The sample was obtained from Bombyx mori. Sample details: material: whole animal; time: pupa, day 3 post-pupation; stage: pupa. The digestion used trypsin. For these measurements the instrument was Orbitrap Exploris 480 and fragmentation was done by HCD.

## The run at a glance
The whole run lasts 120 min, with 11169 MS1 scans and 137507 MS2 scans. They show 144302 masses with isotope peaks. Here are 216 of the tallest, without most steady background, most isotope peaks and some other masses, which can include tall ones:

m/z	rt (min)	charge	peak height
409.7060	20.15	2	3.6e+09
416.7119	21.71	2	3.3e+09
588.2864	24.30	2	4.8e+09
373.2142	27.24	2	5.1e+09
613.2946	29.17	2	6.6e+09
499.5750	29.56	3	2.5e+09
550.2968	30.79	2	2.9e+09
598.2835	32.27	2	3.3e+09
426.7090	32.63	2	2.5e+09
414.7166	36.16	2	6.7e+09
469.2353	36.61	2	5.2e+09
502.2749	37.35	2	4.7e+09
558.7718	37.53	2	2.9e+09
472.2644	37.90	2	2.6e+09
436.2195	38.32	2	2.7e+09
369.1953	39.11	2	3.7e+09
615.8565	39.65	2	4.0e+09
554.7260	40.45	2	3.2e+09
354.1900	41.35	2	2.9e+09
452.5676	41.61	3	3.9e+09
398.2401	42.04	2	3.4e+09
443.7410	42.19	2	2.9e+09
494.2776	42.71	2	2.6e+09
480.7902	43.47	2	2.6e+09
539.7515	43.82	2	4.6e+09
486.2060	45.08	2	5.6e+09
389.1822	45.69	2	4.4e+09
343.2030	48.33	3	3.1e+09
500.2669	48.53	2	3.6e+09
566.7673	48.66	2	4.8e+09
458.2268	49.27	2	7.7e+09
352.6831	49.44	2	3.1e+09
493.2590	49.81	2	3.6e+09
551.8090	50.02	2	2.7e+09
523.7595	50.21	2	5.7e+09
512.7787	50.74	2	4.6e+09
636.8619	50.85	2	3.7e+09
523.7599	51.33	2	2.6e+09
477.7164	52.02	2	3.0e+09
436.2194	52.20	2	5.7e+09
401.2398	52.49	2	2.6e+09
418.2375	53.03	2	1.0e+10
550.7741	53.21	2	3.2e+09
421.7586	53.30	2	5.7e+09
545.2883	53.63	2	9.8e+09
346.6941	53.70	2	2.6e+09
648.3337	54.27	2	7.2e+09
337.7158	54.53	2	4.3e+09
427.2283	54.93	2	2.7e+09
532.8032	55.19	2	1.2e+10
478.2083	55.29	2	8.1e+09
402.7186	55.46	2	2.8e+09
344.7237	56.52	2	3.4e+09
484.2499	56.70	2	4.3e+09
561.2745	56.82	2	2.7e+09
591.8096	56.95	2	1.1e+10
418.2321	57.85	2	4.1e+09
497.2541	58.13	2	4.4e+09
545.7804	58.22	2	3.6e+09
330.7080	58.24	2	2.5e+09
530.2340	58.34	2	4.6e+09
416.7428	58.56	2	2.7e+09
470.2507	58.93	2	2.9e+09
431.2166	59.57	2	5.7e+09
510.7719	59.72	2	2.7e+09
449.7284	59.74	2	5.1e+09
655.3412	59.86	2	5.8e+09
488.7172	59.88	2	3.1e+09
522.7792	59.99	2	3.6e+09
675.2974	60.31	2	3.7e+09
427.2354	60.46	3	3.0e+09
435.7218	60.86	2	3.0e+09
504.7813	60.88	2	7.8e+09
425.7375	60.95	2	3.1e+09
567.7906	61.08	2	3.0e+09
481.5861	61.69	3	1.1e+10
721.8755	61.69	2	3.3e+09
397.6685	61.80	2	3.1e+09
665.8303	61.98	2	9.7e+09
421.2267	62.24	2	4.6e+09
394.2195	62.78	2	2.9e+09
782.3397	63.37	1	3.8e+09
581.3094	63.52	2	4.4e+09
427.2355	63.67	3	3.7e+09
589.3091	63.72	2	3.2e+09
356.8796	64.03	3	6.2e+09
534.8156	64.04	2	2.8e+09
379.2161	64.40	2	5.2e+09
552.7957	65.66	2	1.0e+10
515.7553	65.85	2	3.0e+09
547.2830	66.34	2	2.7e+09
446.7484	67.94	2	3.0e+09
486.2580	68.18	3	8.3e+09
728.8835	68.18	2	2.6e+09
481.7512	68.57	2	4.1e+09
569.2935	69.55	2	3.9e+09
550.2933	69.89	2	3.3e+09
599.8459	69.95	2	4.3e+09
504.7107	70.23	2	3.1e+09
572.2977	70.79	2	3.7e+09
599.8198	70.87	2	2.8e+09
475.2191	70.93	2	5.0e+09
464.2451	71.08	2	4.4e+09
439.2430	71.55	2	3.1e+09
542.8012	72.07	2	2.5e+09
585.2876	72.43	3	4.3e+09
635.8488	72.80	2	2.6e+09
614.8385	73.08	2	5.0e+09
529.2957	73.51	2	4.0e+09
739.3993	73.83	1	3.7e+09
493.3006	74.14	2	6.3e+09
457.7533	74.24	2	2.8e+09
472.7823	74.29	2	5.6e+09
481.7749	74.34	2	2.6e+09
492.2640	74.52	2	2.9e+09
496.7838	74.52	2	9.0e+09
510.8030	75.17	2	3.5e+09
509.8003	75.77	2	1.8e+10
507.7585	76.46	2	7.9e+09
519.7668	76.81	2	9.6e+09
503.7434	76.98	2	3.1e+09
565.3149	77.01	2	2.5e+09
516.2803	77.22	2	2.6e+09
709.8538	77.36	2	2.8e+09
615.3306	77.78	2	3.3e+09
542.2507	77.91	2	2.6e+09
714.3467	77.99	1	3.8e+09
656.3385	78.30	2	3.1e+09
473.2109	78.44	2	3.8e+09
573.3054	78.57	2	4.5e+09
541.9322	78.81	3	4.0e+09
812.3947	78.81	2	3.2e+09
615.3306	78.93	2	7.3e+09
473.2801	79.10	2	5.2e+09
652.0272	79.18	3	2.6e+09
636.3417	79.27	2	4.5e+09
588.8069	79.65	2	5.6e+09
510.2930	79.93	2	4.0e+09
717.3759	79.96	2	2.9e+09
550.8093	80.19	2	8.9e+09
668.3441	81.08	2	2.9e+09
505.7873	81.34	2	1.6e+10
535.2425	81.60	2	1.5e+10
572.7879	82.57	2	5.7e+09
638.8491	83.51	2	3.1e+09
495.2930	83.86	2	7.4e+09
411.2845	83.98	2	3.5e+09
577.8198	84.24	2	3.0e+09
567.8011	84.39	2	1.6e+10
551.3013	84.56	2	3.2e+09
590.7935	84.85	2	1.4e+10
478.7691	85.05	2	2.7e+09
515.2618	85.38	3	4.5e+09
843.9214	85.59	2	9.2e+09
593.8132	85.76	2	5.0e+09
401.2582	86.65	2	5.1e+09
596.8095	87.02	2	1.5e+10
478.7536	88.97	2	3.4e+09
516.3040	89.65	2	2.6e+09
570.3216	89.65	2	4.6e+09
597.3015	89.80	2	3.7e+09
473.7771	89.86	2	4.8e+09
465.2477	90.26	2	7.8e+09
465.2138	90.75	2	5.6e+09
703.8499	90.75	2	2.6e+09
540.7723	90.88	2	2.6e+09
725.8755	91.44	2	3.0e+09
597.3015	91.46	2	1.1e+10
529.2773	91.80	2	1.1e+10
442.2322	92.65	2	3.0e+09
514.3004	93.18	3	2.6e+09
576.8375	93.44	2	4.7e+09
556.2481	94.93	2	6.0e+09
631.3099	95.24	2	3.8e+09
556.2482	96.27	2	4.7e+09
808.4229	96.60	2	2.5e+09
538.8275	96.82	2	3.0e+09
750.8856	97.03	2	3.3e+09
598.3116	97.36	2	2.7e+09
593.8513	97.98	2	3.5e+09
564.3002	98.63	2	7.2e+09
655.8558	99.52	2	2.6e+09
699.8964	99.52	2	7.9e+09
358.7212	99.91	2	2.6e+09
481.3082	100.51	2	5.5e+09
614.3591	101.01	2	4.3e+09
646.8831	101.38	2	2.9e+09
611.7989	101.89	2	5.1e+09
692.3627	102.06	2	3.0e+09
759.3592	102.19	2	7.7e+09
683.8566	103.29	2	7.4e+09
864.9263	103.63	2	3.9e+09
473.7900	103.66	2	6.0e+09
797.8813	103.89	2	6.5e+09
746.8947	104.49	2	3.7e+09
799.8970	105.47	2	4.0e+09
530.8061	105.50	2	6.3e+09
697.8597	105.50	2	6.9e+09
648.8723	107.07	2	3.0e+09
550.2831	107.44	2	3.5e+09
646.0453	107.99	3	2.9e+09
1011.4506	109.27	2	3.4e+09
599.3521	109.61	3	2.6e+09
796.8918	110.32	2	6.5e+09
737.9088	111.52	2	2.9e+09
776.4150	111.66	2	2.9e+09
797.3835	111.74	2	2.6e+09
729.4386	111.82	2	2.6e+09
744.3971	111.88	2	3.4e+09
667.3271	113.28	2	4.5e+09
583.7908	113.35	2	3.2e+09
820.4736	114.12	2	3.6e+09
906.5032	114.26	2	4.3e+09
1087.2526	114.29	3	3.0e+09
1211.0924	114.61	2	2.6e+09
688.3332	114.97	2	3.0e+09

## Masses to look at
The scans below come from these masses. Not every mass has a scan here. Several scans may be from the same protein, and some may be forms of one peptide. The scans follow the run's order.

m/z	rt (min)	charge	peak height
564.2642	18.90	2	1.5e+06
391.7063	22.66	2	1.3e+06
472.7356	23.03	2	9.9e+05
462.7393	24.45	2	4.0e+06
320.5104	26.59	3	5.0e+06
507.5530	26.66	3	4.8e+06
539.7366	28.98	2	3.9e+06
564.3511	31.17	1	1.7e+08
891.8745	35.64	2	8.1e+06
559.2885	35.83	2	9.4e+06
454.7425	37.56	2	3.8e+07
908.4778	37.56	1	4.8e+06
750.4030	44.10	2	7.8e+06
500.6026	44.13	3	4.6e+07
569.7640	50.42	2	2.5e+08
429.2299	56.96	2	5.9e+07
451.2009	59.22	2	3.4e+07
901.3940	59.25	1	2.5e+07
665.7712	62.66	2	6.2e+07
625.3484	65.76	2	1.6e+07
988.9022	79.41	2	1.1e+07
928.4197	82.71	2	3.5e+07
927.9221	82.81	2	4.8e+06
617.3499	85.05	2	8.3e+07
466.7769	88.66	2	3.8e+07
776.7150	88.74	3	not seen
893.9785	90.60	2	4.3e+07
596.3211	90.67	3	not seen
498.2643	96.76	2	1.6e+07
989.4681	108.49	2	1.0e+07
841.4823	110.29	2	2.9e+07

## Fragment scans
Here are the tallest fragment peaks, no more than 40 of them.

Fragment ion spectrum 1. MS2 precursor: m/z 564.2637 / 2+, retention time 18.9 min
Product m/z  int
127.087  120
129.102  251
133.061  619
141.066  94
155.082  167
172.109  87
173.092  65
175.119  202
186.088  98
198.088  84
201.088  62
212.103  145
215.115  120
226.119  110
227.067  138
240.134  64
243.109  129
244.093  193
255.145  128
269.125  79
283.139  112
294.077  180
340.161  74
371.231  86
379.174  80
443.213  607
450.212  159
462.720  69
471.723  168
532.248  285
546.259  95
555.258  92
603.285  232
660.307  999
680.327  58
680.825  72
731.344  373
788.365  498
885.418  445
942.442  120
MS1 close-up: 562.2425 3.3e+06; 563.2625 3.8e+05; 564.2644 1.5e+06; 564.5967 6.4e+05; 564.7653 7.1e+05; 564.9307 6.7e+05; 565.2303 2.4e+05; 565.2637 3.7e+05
Best match: GGAGPGAGAGGNER - secure
Ion assignments: 660.31 y7, 443.21 y10^2+, 788.37 y9, 885.42 y10, 731.34 y8, 532.25 y5, 603.29 y6, 175.12 y1, 244.09 int. NE, 471.72 y11^2+, 155.08 int. GP, 450.21 b7-18, 212.10 int. GPG, 243.11 b4, 215.12 a4, 127.09 int. GP-28, 942.44 y11, 283.14 int. GAGP, 226.12 int. AGP, 186.09 b3, 555.26 parent-18^2+, 379.17 b6-18, 340.16 b5, 462.72 y11-18^2+

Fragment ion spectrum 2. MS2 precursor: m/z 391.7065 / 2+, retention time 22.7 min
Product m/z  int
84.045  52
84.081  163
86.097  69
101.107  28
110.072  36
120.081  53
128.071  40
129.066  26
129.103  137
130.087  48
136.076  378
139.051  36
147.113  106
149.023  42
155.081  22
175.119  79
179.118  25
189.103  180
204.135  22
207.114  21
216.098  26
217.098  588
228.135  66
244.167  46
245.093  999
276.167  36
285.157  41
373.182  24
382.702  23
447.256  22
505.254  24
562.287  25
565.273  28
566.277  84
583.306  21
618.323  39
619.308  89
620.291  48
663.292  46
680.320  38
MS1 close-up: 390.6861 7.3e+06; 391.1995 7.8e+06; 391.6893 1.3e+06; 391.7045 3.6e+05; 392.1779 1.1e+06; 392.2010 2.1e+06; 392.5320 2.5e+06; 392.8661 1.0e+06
Best match: QATSTFK - probable
Ion assignments: 84.08 imm(K-17), 129.10 y1-18, 147.11 y1, 566.28 y5-17, 120.08 imm(F), 84.05 imm(Q-17), 130.09 y1-17, 101.11 imm(K), 382.70 parent-18^2+, 583.31 y5

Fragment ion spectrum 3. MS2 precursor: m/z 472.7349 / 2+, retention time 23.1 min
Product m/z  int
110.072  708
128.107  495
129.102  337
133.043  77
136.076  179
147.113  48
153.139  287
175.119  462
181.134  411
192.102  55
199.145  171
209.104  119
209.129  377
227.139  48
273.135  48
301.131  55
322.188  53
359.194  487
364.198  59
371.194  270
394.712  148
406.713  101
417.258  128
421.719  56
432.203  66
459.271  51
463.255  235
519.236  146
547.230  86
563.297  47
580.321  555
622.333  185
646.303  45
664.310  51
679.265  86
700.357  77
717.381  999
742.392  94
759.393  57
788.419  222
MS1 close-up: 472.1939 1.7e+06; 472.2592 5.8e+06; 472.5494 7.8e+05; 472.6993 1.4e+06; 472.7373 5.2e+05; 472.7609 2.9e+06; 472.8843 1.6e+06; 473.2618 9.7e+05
Best match: MATTIHDR - outside chance
Ion assignments: 110.07 imm(H), 175.12 y1, 742.39 y6

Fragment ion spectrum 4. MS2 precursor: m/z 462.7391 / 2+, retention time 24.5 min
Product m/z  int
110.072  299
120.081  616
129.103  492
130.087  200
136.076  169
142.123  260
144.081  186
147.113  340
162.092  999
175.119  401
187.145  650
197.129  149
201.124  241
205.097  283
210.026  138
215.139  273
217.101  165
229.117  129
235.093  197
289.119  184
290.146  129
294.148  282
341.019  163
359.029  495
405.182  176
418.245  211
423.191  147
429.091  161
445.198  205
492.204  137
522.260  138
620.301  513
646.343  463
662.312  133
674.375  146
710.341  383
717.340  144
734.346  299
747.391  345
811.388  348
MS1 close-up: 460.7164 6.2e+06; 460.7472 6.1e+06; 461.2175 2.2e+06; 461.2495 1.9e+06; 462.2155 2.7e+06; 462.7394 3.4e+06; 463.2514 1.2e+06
Best match: ITSTVEM[Oxidation]K - secure
Ion assignments: 187.15 a2, 129.10 y1-18, 646.34 y6-64, 710.34 y6, 811.39 y7, 747.39 y7-64, 147.11 y1, 294.15 y2, 215.14 b2, 130.09 y1-17, 405.18 y3-18, 197.13 b2-18, 423.19 y3, 522.26 y4

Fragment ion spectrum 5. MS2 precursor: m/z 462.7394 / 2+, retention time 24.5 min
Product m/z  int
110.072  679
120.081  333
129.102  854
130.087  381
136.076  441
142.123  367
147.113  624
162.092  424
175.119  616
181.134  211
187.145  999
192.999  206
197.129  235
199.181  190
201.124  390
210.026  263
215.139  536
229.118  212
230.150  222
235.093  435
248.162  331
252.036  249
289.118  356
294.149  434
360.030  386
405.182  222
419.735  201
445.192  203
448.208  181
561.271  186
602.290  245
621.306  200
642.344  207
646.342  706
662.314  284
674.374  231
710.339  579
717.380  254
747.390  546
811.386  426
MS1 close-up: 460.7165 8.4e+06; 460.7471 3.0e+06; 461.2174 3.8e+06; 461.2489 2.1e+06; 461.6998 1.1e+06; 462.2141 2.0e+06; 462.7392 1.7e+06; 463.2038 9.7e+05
Same precursor as scan 4 and at about the same time. Recurring here: that scan's b2, y1, y2, y6 and y7.
Best match: ITSTVEM[Oxidation]K - secure
Ion assignments: 187.15 a2, 129.10 y1-18, 646.34 y6-64, 147.11 y1, 710.34 y6, 747.39 y7-64, 215.14 b2, 294.15 y2, 811.39 y7, 130.09 y1-17, 197.13 b2-18, 230.15 y2-64, 405.18 y3-18

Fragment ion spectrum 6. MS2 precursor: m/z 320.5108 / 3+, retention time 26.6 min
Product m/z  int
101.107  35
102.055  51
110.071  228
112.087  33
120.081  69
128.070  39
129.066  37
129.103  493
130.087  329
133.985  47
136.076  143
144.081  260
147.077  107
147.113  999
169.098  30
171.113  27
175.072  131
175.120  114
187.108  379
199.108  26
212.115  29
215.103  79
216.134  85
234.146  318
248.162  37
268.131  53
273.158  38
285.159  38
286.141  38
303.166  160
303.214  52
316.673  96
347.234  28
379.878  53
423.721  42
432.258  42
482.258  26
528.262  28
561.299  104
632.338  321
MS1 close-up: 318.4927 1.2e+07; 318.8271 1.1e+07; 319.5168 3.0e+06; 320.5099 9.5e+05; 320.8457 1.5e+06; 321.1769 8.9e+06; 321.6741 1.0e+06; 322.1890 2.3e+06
Best match: IDVAEEKR - secure
Ion assignments: 632.34 y5, 175.12 y1, 561.30 y4, 316.67 y5^2+, 303.21 y2, 102.06 imm(E), 432.26 y3, 423.72 y7^2+, 101.11 imm(K), 112.09 imm(R-17)

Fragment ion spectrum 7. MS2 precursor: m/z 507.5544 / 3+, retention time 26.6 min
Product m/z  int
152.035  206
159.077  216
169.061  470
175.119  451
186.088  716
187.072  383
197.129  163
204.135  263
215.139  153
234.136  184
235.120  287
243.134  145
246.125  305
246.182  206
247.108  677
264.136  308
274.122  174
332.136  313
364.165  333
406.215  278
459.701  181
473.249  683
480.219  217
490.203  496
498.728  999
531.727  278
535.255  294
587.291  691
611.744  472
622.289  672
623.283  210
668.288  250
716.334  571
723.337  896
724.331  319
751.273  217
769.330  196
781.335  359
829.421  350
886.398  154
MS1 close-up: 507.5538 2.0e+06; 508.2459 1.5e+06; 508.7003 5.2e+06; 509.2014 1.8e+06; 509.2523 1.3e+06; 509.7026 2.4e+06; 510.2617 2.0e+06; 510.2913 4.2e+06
Best match: GQLC[Carbamidomethyl]SGHGTC[Carbamidomethyl]VC[Carbamidomethyl]GK - secure
Ion assignments: 186.09 b2, 611.74 y11^2+, 169.06 b2-17, 781.34 y7, 364.17 y3, 531.73 y10^2+, 204.14 y2, 668.29 y12^2+, 459.70 y8^2+
Further peaks fit a co-eluting peptide: QYTSEC[Carbamidomethyl]VK, 2+, precursor 507.73. Ions: 246.18 y2, 406.22 y3, 535.26 y4, 622.29 y5, 723.34 y6, 886.40 y7

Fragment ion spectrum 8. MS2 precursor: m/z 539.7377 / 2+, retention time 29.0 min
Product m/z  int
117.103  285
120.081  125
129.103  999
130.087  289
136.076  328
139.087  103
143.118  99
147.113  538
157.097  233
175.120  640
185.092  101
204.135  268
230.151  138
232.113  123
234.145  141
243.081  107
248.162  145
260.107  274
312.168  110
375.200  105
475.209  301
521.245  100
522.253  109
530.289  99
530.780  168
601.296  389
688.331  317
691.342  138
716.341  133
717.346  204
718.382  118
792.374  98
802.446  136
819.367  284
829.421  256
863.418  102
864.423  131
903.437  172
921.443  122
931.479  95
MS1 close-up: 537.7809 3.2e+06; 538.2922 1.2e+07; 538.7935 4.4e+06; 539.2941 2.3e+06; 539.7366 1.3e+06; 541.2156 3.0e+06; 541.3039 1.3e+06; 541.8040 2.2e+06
Best match: VC[Carbamidomethyl]MSPENNK - secure
Ion assignments: 129.10 y1-18, 147.11 y1, 601.30 y5, 688.33 y6, 130.09 y1-17, 819.37 y7, 260.11 b2, 232.11 a2, 375.20 y3

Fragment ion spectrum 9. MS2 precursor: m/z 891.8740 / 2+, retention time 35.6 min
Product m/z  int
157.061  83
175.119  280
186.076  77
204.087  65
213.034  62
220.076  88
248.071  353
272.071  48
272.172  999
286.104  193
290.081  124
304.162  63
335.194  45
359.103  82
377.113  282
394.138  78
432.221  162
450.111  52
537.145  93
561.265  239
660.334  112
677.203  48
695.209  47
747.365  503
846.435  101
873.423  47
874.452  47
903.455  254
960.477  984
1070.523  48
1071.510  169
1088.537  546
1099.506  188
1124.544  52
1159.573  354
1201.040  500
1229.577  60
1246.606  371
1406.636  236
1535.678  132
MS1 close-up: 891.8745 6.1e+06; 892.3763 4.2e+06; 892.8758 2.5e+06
Best match: SC[Carbamidomethyl]EC[Carbamidomethyl]SAQGGVSVEQER - secure
Ion assignments: 960.48 y9, 1088.54 y10, 747.37 y6, 1246.61 y12, 1159.57 y11, 248.07 b2, 377.11 b3, 175.12 y1, 903.46 y8, 561.27 y4, 1406.64 y13, 1071.51 y10-17, 432.22 y3, 1535.68 y14, 290.08 int. C[Carbamidomethyl]E, 660.33 y5, 846.44 y7, 537.15 b4, 220.08 a2, 359.10 b3-18, 304.16 y2, 1229.58 y12-17, 450.11 int. C[Carbamidomethyl]EC[Carbamidomethyl], 1070.52 y10-18, 272.07 int. C[Carbamidomethyl]E-18, 677.20 b6-18, 695.21 b6

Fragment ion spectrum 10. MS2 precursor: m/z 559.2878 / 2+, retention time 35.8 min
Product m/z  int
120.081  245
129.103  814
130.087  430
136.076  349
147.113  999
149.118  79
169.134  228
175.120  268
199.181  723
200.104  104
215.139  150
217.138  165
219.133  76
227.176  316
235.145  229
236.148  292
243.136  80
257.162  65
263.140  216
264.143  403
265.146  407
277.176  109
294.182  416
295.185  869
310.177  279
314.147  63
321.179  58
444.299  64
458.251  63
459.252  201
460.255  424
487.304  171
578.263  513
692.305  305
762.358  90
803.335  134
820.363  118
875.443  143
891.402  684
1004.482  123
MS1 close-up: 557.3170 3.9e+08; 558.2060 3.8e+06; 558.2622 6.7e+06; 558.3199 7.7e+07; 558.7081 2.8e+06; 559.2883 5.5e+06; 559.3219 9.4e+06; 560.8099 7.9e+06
Best match: LLAQNPC[Carbamidomethyl]SSK - secure
Ion assignments: 147.11 y1, 129.10 y1-18, 199.18 a2, 891.40 y8, 578.26 y5, 130.09 y1-17, 227.18 b2, 692.31 y6, 803.34 y7-17, 1004.48 y9, 820.36 y7, 314.15 int. AQN, 321.18 y3

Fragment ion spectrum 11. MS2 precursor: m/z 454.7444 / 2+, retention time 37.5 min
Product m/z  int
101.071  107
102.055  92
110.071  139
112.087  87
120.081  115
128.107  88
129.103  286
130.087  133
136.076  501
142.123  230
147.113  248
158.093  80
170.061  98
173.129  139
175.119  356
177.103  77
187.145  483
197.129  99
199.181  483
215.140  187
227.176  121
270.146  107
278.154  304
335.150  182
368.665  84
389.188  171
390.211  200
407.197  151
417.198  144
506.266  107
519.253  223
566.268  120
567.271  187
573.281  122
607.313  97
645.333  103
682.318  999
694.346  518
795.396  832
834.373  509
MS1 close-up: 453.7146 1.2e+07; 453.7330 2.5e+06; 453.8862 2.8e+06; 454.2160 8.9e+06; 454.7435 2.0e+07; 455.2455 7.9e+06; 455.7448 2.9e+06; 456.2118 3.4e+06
Relative to scan 4, this peptide measures about 15.99 Da lighter. The peaks in common include that scan's b2 and y1. Shifted by that mass: that scan's y2 to 278.15, y3 to 407.20, y4 to 506.27, y6 to 694.35, y7 to 795.40.
Best match: ITSTVEMK - secure
Ion assignments: 795.40 y7, 694.35 y6, 187.15 a2, 278.15 y2, 129.10 y1-18, 147.11 y1, 215.14 b2, 389.19 y3-18, 407.20 y3, 417.20 int. STVE, 130.09 y1-17, 506.27 y4, 197.13 b2-18, 607.31 y5, 102.06 imm(E)

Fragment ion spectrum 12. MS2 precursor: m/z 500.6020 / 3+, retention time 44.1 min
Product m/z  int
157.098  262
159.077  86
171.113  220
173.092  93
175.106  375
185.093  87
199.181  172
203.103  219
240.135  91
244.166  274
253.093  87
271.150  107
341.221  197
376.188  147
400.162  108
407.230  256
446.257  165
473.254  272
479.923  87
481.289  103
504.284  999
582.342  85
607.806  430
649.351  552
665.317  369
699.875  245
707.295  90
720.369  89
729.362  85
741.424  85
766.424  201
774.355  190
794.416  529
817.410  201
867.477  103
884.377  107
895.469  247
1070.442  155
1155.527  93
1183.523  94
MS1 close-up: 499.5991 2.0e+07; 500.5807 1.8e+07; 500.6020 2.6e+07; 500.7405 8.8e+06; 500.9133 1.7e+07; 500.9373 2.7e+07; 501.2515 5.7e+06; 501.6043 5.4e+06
Best match: TTGGRPLPSEPPYK - secure
Ion assignments: 504.28 y4, 649.35 y12^2+, 175.11 a2, 473.25 b5, 407.23 y3, 699.88 y13^2+, 203.10 b2, 817.41 y7, 271.15 int. GGR, 867.48 b9, 185.09 b2-18, 159.08 int. TG

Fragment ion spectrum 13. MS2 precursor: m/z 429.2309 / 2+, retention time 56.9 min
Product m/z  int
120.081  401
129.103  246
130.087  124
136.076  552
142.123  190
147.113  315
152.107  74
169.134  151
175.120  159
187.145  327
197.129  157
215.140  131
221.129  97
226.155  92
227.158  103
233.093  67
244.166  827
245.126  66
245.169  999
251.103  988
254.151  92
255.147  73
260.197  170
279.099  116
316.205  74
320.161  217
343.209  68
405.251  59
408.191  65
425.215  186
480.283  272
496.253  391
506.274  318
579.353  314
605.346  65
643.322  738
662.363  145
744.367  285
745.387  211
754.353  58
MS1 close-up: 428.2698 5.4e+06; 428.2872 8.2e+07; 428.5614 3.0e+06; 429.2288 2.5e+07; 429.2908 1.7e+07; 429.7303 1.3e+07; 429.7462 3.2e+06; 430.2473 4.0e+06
Best match: LTFAYSR - secure
Ion assignments: 643.32 y5, 136.08 imm(Y), 120.08 imm(F), 496.25 y4, 187.15 a2, 744.37 y6, 320.16 int. TFA, 425.22 y3, 175.12 y1, 197.13 b2-18, 215.14 b2, 245.13 y2-17, 408.19 y3-17

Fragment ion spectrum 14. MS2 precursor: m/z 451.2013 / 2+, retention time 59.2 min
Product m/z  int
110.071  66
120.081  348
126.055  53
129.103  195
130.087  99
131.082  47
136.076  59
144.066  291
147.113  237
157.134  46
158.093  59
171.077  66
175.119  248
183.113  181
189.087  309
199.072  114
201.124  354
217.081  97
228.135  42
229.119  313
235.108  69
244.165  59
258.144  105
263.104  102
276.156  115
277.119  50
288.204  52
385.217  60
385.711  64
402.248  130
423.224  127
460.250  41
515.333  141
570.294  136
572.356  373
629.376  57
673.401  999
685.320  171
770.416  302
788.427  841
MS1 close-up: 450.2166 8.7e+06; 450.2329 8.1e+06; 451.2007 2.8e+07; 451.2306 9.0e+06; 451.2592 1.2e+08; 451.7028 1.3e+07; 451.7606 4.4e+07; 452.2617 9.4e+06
Best match: DTDFFEK - secure
Ion assignments: 120.08 imm(F), 189.09 a2, 147.11 y1, 129.10 y1-18, 685.32 y5, 570.29 y4, 423.22 y3, 276.16 y2, 199.07 b2-18, 258.14 y2-18, 130.09 y1-17, 217.08 b2

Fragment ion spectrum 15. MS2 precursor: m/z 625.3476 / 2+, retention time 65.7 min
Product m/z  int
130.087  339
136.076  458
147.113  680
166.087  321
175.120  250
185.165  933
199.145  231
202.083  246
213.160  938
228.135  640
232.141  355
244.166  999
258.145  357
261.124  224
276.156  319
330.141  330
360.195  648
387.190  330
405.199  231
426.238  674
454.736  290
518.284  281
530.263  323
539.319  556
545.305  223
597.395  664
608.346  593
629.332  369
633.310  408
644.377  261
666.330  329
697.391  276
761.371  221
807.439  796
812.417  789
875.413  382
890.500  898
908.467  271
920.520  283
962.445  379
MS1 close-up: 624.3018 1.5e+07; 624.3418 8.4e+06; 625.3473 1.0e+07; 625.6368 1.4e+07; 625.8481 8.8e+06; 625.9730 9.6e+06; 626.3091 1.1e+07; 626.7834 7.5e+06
Best match: LVM[Oxidation]PYVSTVPK - probable
Ion assignments: 244.17 y2, 213.16 b2, 185.17 a2, 890.50 y8, 147.11 y1, 360.20 b3, 136.08 imm(Y), 130.09 y1-17

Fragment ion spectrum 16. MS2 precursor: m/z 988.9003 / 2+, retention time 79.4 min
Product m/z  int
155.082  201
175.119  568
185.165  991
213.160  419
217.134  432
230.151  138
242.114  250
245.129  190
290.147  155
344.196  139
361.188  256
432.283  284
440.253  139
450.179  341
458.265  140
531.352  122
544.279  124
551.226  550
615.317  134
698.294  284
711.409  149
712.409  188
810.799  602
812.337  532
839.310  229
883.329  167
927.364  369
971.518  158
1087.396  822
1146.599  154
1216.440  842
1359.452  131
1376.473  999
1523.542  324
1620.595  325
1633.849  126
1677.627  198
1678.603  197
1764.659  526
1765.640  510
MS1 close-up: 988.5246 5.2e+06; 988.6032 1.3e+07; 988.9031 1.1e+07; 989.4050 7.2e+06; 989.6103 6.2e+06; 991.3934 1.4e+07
Best match: VISGPFC[Carbamidomethyl]EC[Carbamidomethyl]DNFTC[Carbamidomethyl]DR - secure
Ion assignments: 1376.47 y10, 185.17 a2, 1216.44 y9, 1087.40 y8, 810.80 y12^2+, 175.12 y1, 551.23 y4, 812.34 y6, 1764.66 y14, 217.13 int. PF-28, 213.16 b2, 927.36 y7, 450.18 y3, 1620.60 y12, 1523.54 y11, 698.29 y5, 242.11 int. SGP, 839.31 y13^2+, 155.08 int. GP, 1677.63 y13, 245.13 int. PF, 290.15 y2, 1359.45 y10-17

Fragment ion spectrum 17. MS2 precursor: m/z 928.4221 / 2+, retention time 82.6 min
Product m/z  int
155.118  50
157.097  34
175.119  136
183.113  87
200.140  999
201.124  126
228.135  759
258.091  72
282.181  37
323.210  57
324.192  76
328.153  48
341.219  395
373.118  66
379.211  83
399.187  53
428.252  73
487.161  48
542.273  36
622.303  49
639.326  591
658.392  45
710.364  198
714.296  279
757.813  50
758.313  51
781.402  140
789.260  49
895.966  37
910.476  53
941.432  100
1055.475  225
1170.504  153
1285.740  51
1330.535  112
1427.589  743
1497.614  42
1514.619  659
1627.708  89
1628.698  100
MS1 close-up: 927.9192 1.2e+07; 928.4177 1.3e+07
Best match: NLISPC[Carbamidomethyl]DNC[Carbamidomethyl]AAPYGFR at M+1 - secure
Ion assignments: 200.14 a2, 228.14 b2, 1427.59 y12, 1514.62 y13, 639.33 y5, 341.22 b3, 714.30 y12^2+, 1055.48 y9, 710.36 y6, 1170.50 y10, 781.40 y7, 175.12 y1, 201.12 int. IS, 1330.54 y11, 941.43 y8, 1628.70 y14 isotope, 1627.71 y14, 183.11 int. IS-18, 379.21 y3, 324.19 b3-17, 428.25 b4, 258.09 int. PC[Carbamidomethyl], 373.12 int. PC[Carbamidomethyl]D, 323.21 b3-18, 758.31 y13^2+ isotope, 757.81 y13^2+, 622.30 y5-17, 487.16 int. PC[Carbamidomethyl]DN, 542.27 y4

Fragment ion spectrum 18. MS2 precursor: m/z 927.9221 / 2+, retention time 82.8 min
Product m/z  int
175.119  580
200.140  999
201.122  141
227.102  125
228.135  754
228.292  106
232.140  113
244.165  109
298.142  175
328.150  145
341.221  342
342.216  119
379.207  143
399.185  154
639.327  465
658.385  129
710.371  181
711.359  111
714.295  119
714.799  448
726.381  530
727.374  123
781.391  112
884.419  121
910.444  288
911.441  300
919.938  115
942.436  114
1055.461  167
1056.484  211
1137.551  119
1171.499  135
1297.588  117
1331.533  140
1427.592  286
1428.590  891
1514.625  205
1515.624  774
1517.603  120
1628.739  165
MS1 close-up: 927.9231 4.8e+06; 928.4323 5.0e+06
Best match: NLISPC[Carbamidomethyl]DNC[Carbamidomethyl]AAPYGFR - secure
Ion assignments: 200.14 a2, 1515.62 b14-18, 228.14 b2, 175.12 y1, 639.33 y5, 341.22 b3, 1427.59 y12, 1514.63 y13, 710.37 y6, 1055.46 y9, 379.21 y3, 201.12 int. IS, 714.30 y12^2+, 781.39 y7

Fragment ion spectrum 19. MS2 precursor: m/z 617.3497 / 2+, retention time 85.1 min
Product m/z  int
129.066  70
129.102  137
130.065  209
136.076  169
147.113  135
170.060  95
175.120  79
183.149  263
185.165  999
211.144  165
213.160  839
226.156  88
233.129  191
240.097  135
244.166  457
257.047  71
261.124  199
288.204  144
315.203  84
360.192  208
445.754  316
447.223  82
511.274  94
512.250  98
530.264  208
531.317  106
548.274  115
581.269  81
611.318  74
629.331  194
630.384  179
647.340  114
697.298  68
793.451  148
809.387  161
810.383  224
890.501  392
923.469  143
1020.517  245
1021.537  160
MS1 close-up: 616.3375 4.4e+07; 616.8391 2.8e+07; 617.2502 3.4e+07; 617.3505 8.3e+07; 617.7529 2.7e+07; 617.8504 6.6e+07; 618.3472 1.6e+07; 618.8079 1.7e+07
Relative to scan 15, this peptide measures about 16.00 Da lighter. Recurring here: that scan's b2, y1, y2 and y8.
Best match: LVMPYVSTVPK - secure
Ion assignments: 185.17 a2, 213.16 b2, 244.17 y2, 890.50 y8, 445.75 y8^2+, 360.19 int. PYV, 261.12 int. PY, 233.13 int. PY-28, 630.38 y6, 136.08 imm(Y), 1021.54 y9, 793.45 y7, 129.10 y1-18, 147.11 y1, 548.27 int. PYVST, 647.34 int. PYVSTV, 531.32 y5, 511.27 y9^2+, 226.16 y2-18, 447.22 int. PYVS

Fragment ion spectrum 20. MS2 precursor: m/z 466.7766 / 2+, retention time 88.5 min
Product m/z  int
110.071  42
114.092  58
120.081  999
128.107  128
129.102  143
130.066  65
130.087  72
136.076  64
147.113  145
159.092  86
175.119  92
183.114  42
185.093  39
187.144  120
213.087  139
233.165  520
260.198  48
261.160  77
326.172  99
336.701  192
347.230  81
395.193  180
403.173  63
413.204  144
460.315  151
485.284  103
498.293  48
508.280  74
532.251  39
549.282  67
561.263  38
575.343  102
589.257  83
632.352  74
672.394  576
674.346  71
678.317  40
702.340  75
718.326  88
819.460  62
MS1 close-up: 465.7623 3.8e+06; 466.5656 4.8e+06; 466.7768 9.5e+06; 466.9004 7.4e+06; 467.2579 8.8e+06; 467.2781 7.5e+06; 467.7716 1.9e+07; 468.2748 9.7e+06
Best match: IFPDLSIK - secure
Ion assignments: 120.08 imm(F), 672.39 y6, 233.17 a2, 336.70 y6^2+, 460.32 y4, 147.11 y1, 413.20 int. PDLS, 129.10 y1-18, 213.09 int. PD, 575.34 y5, 326.17 int. PDL, 347.23 y3, 261.16 b2, 130.09 y1-17, 819.46 y7, 260.20 y2, 185.09 int. PD-28

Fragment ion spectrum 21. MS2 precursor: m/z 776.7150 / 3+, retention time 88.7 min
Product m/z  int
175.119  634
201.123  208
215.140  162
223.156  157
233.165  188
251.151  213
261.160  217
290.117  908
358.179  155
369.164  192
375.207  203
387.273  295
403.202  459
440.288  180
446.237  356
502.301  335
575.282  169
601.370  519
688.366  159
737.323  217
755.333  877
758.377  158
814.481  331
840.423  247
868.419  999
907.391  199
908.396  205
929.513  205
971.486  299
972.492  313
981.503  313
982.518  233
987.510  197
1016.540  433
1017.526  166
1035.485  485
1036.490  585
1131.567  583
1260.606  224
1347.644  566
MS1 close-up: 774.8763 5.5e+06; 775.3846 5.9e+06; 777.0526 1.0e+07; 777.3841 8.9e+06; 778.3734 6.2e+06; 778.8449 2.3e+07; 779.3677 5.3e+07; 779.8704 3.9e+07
Best match: HIEGSSSGILSEDSDNVVDLVR - secure
Ion assignments: 868.42 b9, 755.33 b8, 175.12 y1, 1131.57 y10, 1347.64 y12, 601.37 y5, 1016.54 y9, 502.30 y4, 814.48 y7, 981.50 b10, 387.27 y3, 840.42 a9, 1260.61 y11, 737.32 b8-18, 251.15 b2, 201.12 int. LS, 929.51 y8, 369.16 b8-18^2+, 223.16 a2

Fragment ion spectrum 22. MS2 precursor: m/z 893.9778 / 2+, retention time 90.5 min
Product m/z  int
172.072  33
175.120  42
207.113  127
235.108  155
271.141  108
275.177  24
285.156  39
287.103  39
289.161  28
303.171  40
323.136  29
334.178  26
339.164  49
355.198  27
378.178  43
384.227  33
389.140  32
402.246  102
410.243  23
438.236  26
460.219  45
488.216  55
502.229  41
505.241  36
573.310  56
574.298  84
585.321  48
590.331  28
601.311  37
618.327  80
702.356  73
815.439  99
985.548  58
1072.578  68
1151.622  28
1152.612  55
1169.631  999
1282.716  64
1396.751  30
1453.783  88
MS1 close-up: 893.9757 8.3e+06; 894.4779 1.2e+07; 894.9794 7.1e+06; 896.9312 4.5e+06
Best match: AYVGNLPSGIIQGDINR - secure
Ion assignments: 1169.63 y11, 235.11 b2, 207.11 a2, 271.14 int. VGN, 402.25 y3, 815.44 y7, 1453.78 y14, 574.30 y5, 618.33 b6, 702.36 y6, 1072.58 y10, 1282.72 y12, 985.55 y9, 488.22 b5-17, 1152.61 y11-17, 585.32 y11^2+, 175.12 y1, 285.16 int. GNL, 505.24 b5, 384.23 int. VGNL, 172.07 int. GN, 1396.75 y13, 289.16 y2, 590.33 a6, 1151.62 y11-18, 355.20 int. LPSG, 334.18 b3

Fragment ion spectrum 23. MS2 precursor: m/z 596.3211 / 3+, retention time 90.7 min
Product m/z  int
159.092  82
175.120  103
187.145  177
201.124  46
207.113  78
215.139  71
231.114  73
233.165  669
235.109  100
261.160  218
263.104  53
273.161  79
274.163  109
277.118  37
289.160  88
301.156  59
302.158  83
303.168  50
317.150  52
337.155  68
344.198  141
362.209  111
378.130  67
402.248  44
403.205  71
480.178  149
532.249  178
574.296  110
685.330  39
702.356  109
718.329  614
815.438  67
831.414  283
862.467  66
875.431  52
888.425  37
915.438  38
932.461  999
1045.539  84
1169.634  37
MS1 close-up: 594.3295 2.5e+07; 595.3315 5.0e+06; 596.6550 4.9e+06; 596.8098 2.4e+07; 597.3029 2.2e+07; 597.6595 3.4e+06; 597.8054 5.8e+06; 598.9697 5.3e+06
Same neutral mass as scan 22, in a different charge state and at about the same time. The peaks in common include that scan's b2, y1, y2, y3, y5, y6, y7 and y11.
Best match: AYVGNLPSGIIQGDINR - probable
Ion assignments: 574.30 y5, 702.36 y6, 175.12 y1, 235.11 b2, 289.16 y2, 207.11 a2, 815.44 y7, 402.25 y3, 685.33 y6-17, 1169.63 y11
Further peaks fit a co-eluting peptide: FITLWENNR, 2+, precursor 596.81. Ions: 261.16 b2, 362.21 b3, 403.21 y3, 532.25 y4, 718.33 y5, 831.41 y6, 932.46 y7, 1045.54 y8

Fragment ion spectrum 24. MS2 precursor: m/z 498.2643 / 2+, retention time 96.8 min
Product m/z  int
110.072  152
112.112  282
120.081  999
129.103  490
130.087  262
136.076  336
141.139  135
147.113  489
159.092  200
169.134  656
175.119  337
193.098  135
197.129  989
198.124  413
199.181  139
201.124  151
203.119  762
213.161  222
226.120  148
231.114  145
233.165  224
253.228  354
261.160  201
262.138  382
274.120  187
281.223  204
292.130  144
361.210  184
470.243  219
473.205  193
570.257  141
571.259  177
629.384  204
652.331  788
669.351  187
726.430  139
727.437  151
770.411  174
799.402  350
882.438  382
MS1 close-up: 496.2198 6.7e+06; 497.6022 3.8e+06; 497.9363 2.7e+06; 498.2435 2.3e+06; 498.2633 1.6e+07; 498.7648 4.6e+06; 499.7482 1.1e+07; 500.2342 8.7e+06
Best match: [Delta:H(2)C(2)]-IGFGSFVDK - uncertain
Ion assignments: 120.08 imm(F), 197.13 b2, 652.33 y6, 169.13 a2, 129.10 y1-18, 147.11 y1, 262.14 y2, 799.40 y7, 112.11 a1, 130.09 y1-17, 470.24 b5-18, 274.12 int. FGS-18, 361.21 y3, 292.13 int. FGS

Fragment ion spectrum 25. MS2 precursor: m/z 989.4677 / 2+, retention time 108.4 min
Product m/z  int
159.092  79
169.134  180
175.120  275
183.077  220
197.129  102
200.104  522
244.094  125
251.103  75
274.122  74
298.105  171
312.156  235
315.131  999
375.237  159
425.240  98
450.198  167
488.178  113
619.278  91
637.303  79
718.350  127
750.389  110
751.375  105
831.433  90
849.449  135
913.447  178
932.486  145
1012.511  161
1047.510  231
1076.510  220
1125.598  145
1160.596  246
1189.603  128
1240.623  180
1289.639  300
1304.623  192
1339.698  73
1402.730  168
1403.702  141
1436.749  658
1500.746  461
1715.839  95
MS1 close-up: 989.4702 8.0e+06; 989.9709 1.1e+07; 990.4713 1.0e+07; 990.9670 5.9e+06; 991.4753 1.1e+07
Best match: AQDYPVDLYYLM[Oxidation]DLSR - secure
Ion assignments: 315.13 b3, 1436.75 y12-64, 200.10 b2, 1500.75 y12, 175.12 y1, 312.16 int. PVD, 1076.51 y8, 183.08 b2-17, 1304.62 y10, 1240.62 y10-64, 169.13 int. PV-28, 913.45 y7, 298.11 b3-17, 1012.51 y8-64, 375.24 y3, 1125.60 y9-64, 1403.70 y11, 849.45 y7-64, 1189.60 y9, 244.09 int. QD, 750.39 y6, 197.13 int. PV, 425.24 int. PVDL, 637.30 y5, 1339.70 y11-64

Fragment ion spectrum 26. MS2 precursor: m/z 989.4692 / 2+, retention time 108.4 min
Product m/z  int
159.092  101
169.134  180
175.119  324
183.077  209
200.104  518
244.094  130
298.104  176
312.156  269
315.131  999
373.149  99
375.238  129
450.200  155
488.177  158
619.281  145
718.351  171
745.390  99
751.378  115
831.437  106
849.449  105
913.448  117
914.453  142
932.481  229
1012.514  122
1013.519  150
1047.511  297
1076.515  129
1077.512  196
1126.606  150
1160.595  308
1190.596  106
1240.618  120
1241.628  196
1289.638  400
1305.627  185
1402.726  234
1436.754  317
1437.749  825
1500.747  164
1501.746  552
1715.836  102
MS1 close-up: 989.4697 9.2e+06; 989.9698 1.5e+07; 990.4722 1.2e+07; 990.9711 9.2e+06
Same precursor as scan 25 and at about the same time. The peaks in common include that scan's b2, b3, y1, y3, y7, y8 and y12.
Best match: AQDYPVDLYYLM[Oxidation]DLSR - probable
Ion assignments: 315.13 b3, 200.10 b2, 175.12 y1, 1436.75 y12-64, 312.16 int. PVD, 183.08 b2-17, 298.10 b3-17, 1500.75 y12, 1013.52 y8-64 isotope, 375.24 y3, 1076.52 y8, 1012.51 y8-64, 1240.62 y10-64, 913.45 y7, 849.45 y7-64

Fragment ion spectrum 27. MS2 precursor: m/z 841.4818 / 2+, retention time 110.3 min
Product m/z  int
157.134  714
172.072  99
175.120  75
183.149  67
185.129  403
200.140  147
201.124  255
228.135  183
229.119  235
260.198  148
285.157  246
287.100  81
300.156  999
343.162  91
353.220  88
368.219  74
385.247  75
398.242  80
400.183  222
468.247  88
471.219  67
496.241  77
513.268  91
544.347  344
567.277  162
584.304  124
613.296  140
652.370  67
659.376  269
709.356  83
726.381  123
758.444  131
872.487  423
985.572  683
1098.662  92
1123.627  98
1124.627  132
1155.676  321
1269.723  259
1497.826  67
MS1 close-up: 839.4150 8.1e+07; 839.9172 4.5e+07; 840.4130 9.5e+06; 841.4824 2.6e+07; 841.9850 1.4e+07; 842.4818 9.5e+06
Best match: AIDLNGIINVDGNILK - secure
Ion assignments: 300.16 b3, 157.13 a2, 985.57 y9, 872.49 y8, 185.13 b2, 544.35 y5, 1155.68 y11, 659.38 y6, 1269.72 y12, 201.12 int. ID-28, 285.16 int. LNG, 229.12 int. ID, 400.18 int. DLNG, 228.14 int. LN, 567.28 b6-17, 260.20 y2, 200.14 int. LN-28, 758.44 y7, 584.30 b6, 172.07 int. NG, 1098.66 y10, 343.16 int. DLN, 287.10 int. DGN, 398.24 int. LNGI, 1497.83 y14

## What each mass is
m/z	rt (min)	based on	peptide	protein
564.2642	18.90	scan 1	GGAGPGAGAGGNER	Eukaryotic translation initiation factor 4H (Q0ZB75)
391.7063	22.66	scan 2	QATSTFK	Integrin beta (D1MBK3)
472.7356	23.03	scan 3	MATTIHDR (only a guess)	Integrin beta (D1MBK3), if the peptide is right
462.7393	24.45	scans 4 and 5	ITSTVEM[Oxidation]K	Integrin beta (D1MBK3)
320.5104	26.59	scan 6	IDVAEEKR	Eukaryotic translation initiation factor 4H (Q0ZB75)
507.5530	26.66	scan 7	GQLC[Carbamidomethyl]SGHGTC[Carbamidomethyl]VC[Carbamidomethyl]GK	Integrin beta (D1MBK3)
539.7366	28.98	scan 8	VC[Carbamidomethyl]MSPENNK	Integrin beta (D1MBK3)
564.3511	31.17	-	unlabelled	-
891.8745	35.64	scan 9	SC[Carbamidomethyl]EC[Carbamidomethyl]SAQGGVSVEQER	Integrin beta (D1MBK3)
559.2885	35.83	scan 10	LLAQNPC[Carbamidomethyl]SSK	Integrin beta (D1MBK3)
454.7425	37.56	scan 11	ITSTVEMK	Integrin beta (D1MBK3)
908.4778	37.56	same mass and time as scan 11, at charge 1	ITSTVEMK	Integrin beta (D1MBK3)
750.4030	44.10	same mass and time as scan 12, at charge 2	TTGGRPLPSEPPYK	Eukaryotic translation initiation factor 4H (Q0ZB75)
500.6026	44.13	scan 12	TTGGRPLPSEPPYK	Eukaryotic translation initiation factor 4H (Q0ZB75)
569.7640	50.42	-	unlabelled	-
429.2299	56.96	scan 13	LTFAYSR	Integrin beta (D1MBK3)
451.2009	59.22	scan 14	DTDFFEK	Integrin beta (D1MBK3)
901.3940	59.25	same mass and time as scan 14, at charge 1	DTDFFEK	Integrin beta (D1MBK3)
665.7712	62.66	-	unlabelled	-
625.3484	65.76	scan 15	LVM[Oxidation]PYVSTVPK	Integrin beta (D1MBK3)
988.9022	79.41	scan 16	VISGPFC[Carbamidomethyl]EC[Carbamidomethyl]DNFTC[Carbamidomethyl]DR	Integrin beta (D1MBK3)
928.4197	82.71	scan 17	NLISPC[Carbamidomethyl]DNC[Carbamidomethyl]AAPYGFR at M+1	Integrin beta (D1MBK3)
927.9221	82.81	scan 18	NLISPC[Carbamidomethyl]DNC[Carbamidomethyl]AAPYGFR	Integrin beta (D1MBK3)
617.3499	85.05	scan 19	LVMPYVSTVPK	Integrin beta (D1MBK3)
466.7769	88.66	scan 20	IFPDLSIK	Eukaryotic translation initiation factor 4H (Q0ZB75)
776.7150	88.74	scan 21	HIEGSSSGILSEDSDNVVDLVR	Integrin beta (D1MBK3)
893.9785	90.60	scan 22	AYVGNLPSGIIQGDINR	Eukaryotic translation initiation factor 4H (Q0ZB75)
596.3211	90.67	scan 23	AYVGNLPSGIIQGDINR	Eukaryotic translation initiation factor 4H (Q0ZB75)
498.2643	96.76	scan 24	[Delta:H(2)C(2)]-IGFGSFVDK (only a guess)	Integrin beta (D1MBK3), if the peptide is right
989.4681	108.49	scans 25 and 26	AQDYPVDLYYLM[Oxidation]DLSR	Integrin beta (D1MBK3)
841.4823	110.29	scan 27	AIDLNGIINVDGNILK	Eukaryotic translation initiation factor 4H (Q0ZB75)

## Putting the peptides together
- Scans 1, 6, 12, 20, 22, 23 and 27: 6 peptides of Eukaryotic translation initiation factor 4H (733087, Q0ZB75). These scans cover residues 25-63, 93-116 and 159-172 of its 271 residues.
- Scans 2, 4, 5, 7, 8, 9, 10, 11, 13, 14, 15, 16, 17, 18, 19, 21, 25 and 26: 13 peptides of Integrin beta (100313947, D1MBK3). These scans cover residues 29-38, 160-182, 220-246, 254-260, 378-399, 405-412, 529-544, 579-594, 597-610, 630-638 and 820-826 of its 833 residues. Scans 3 and 24 may belong here too.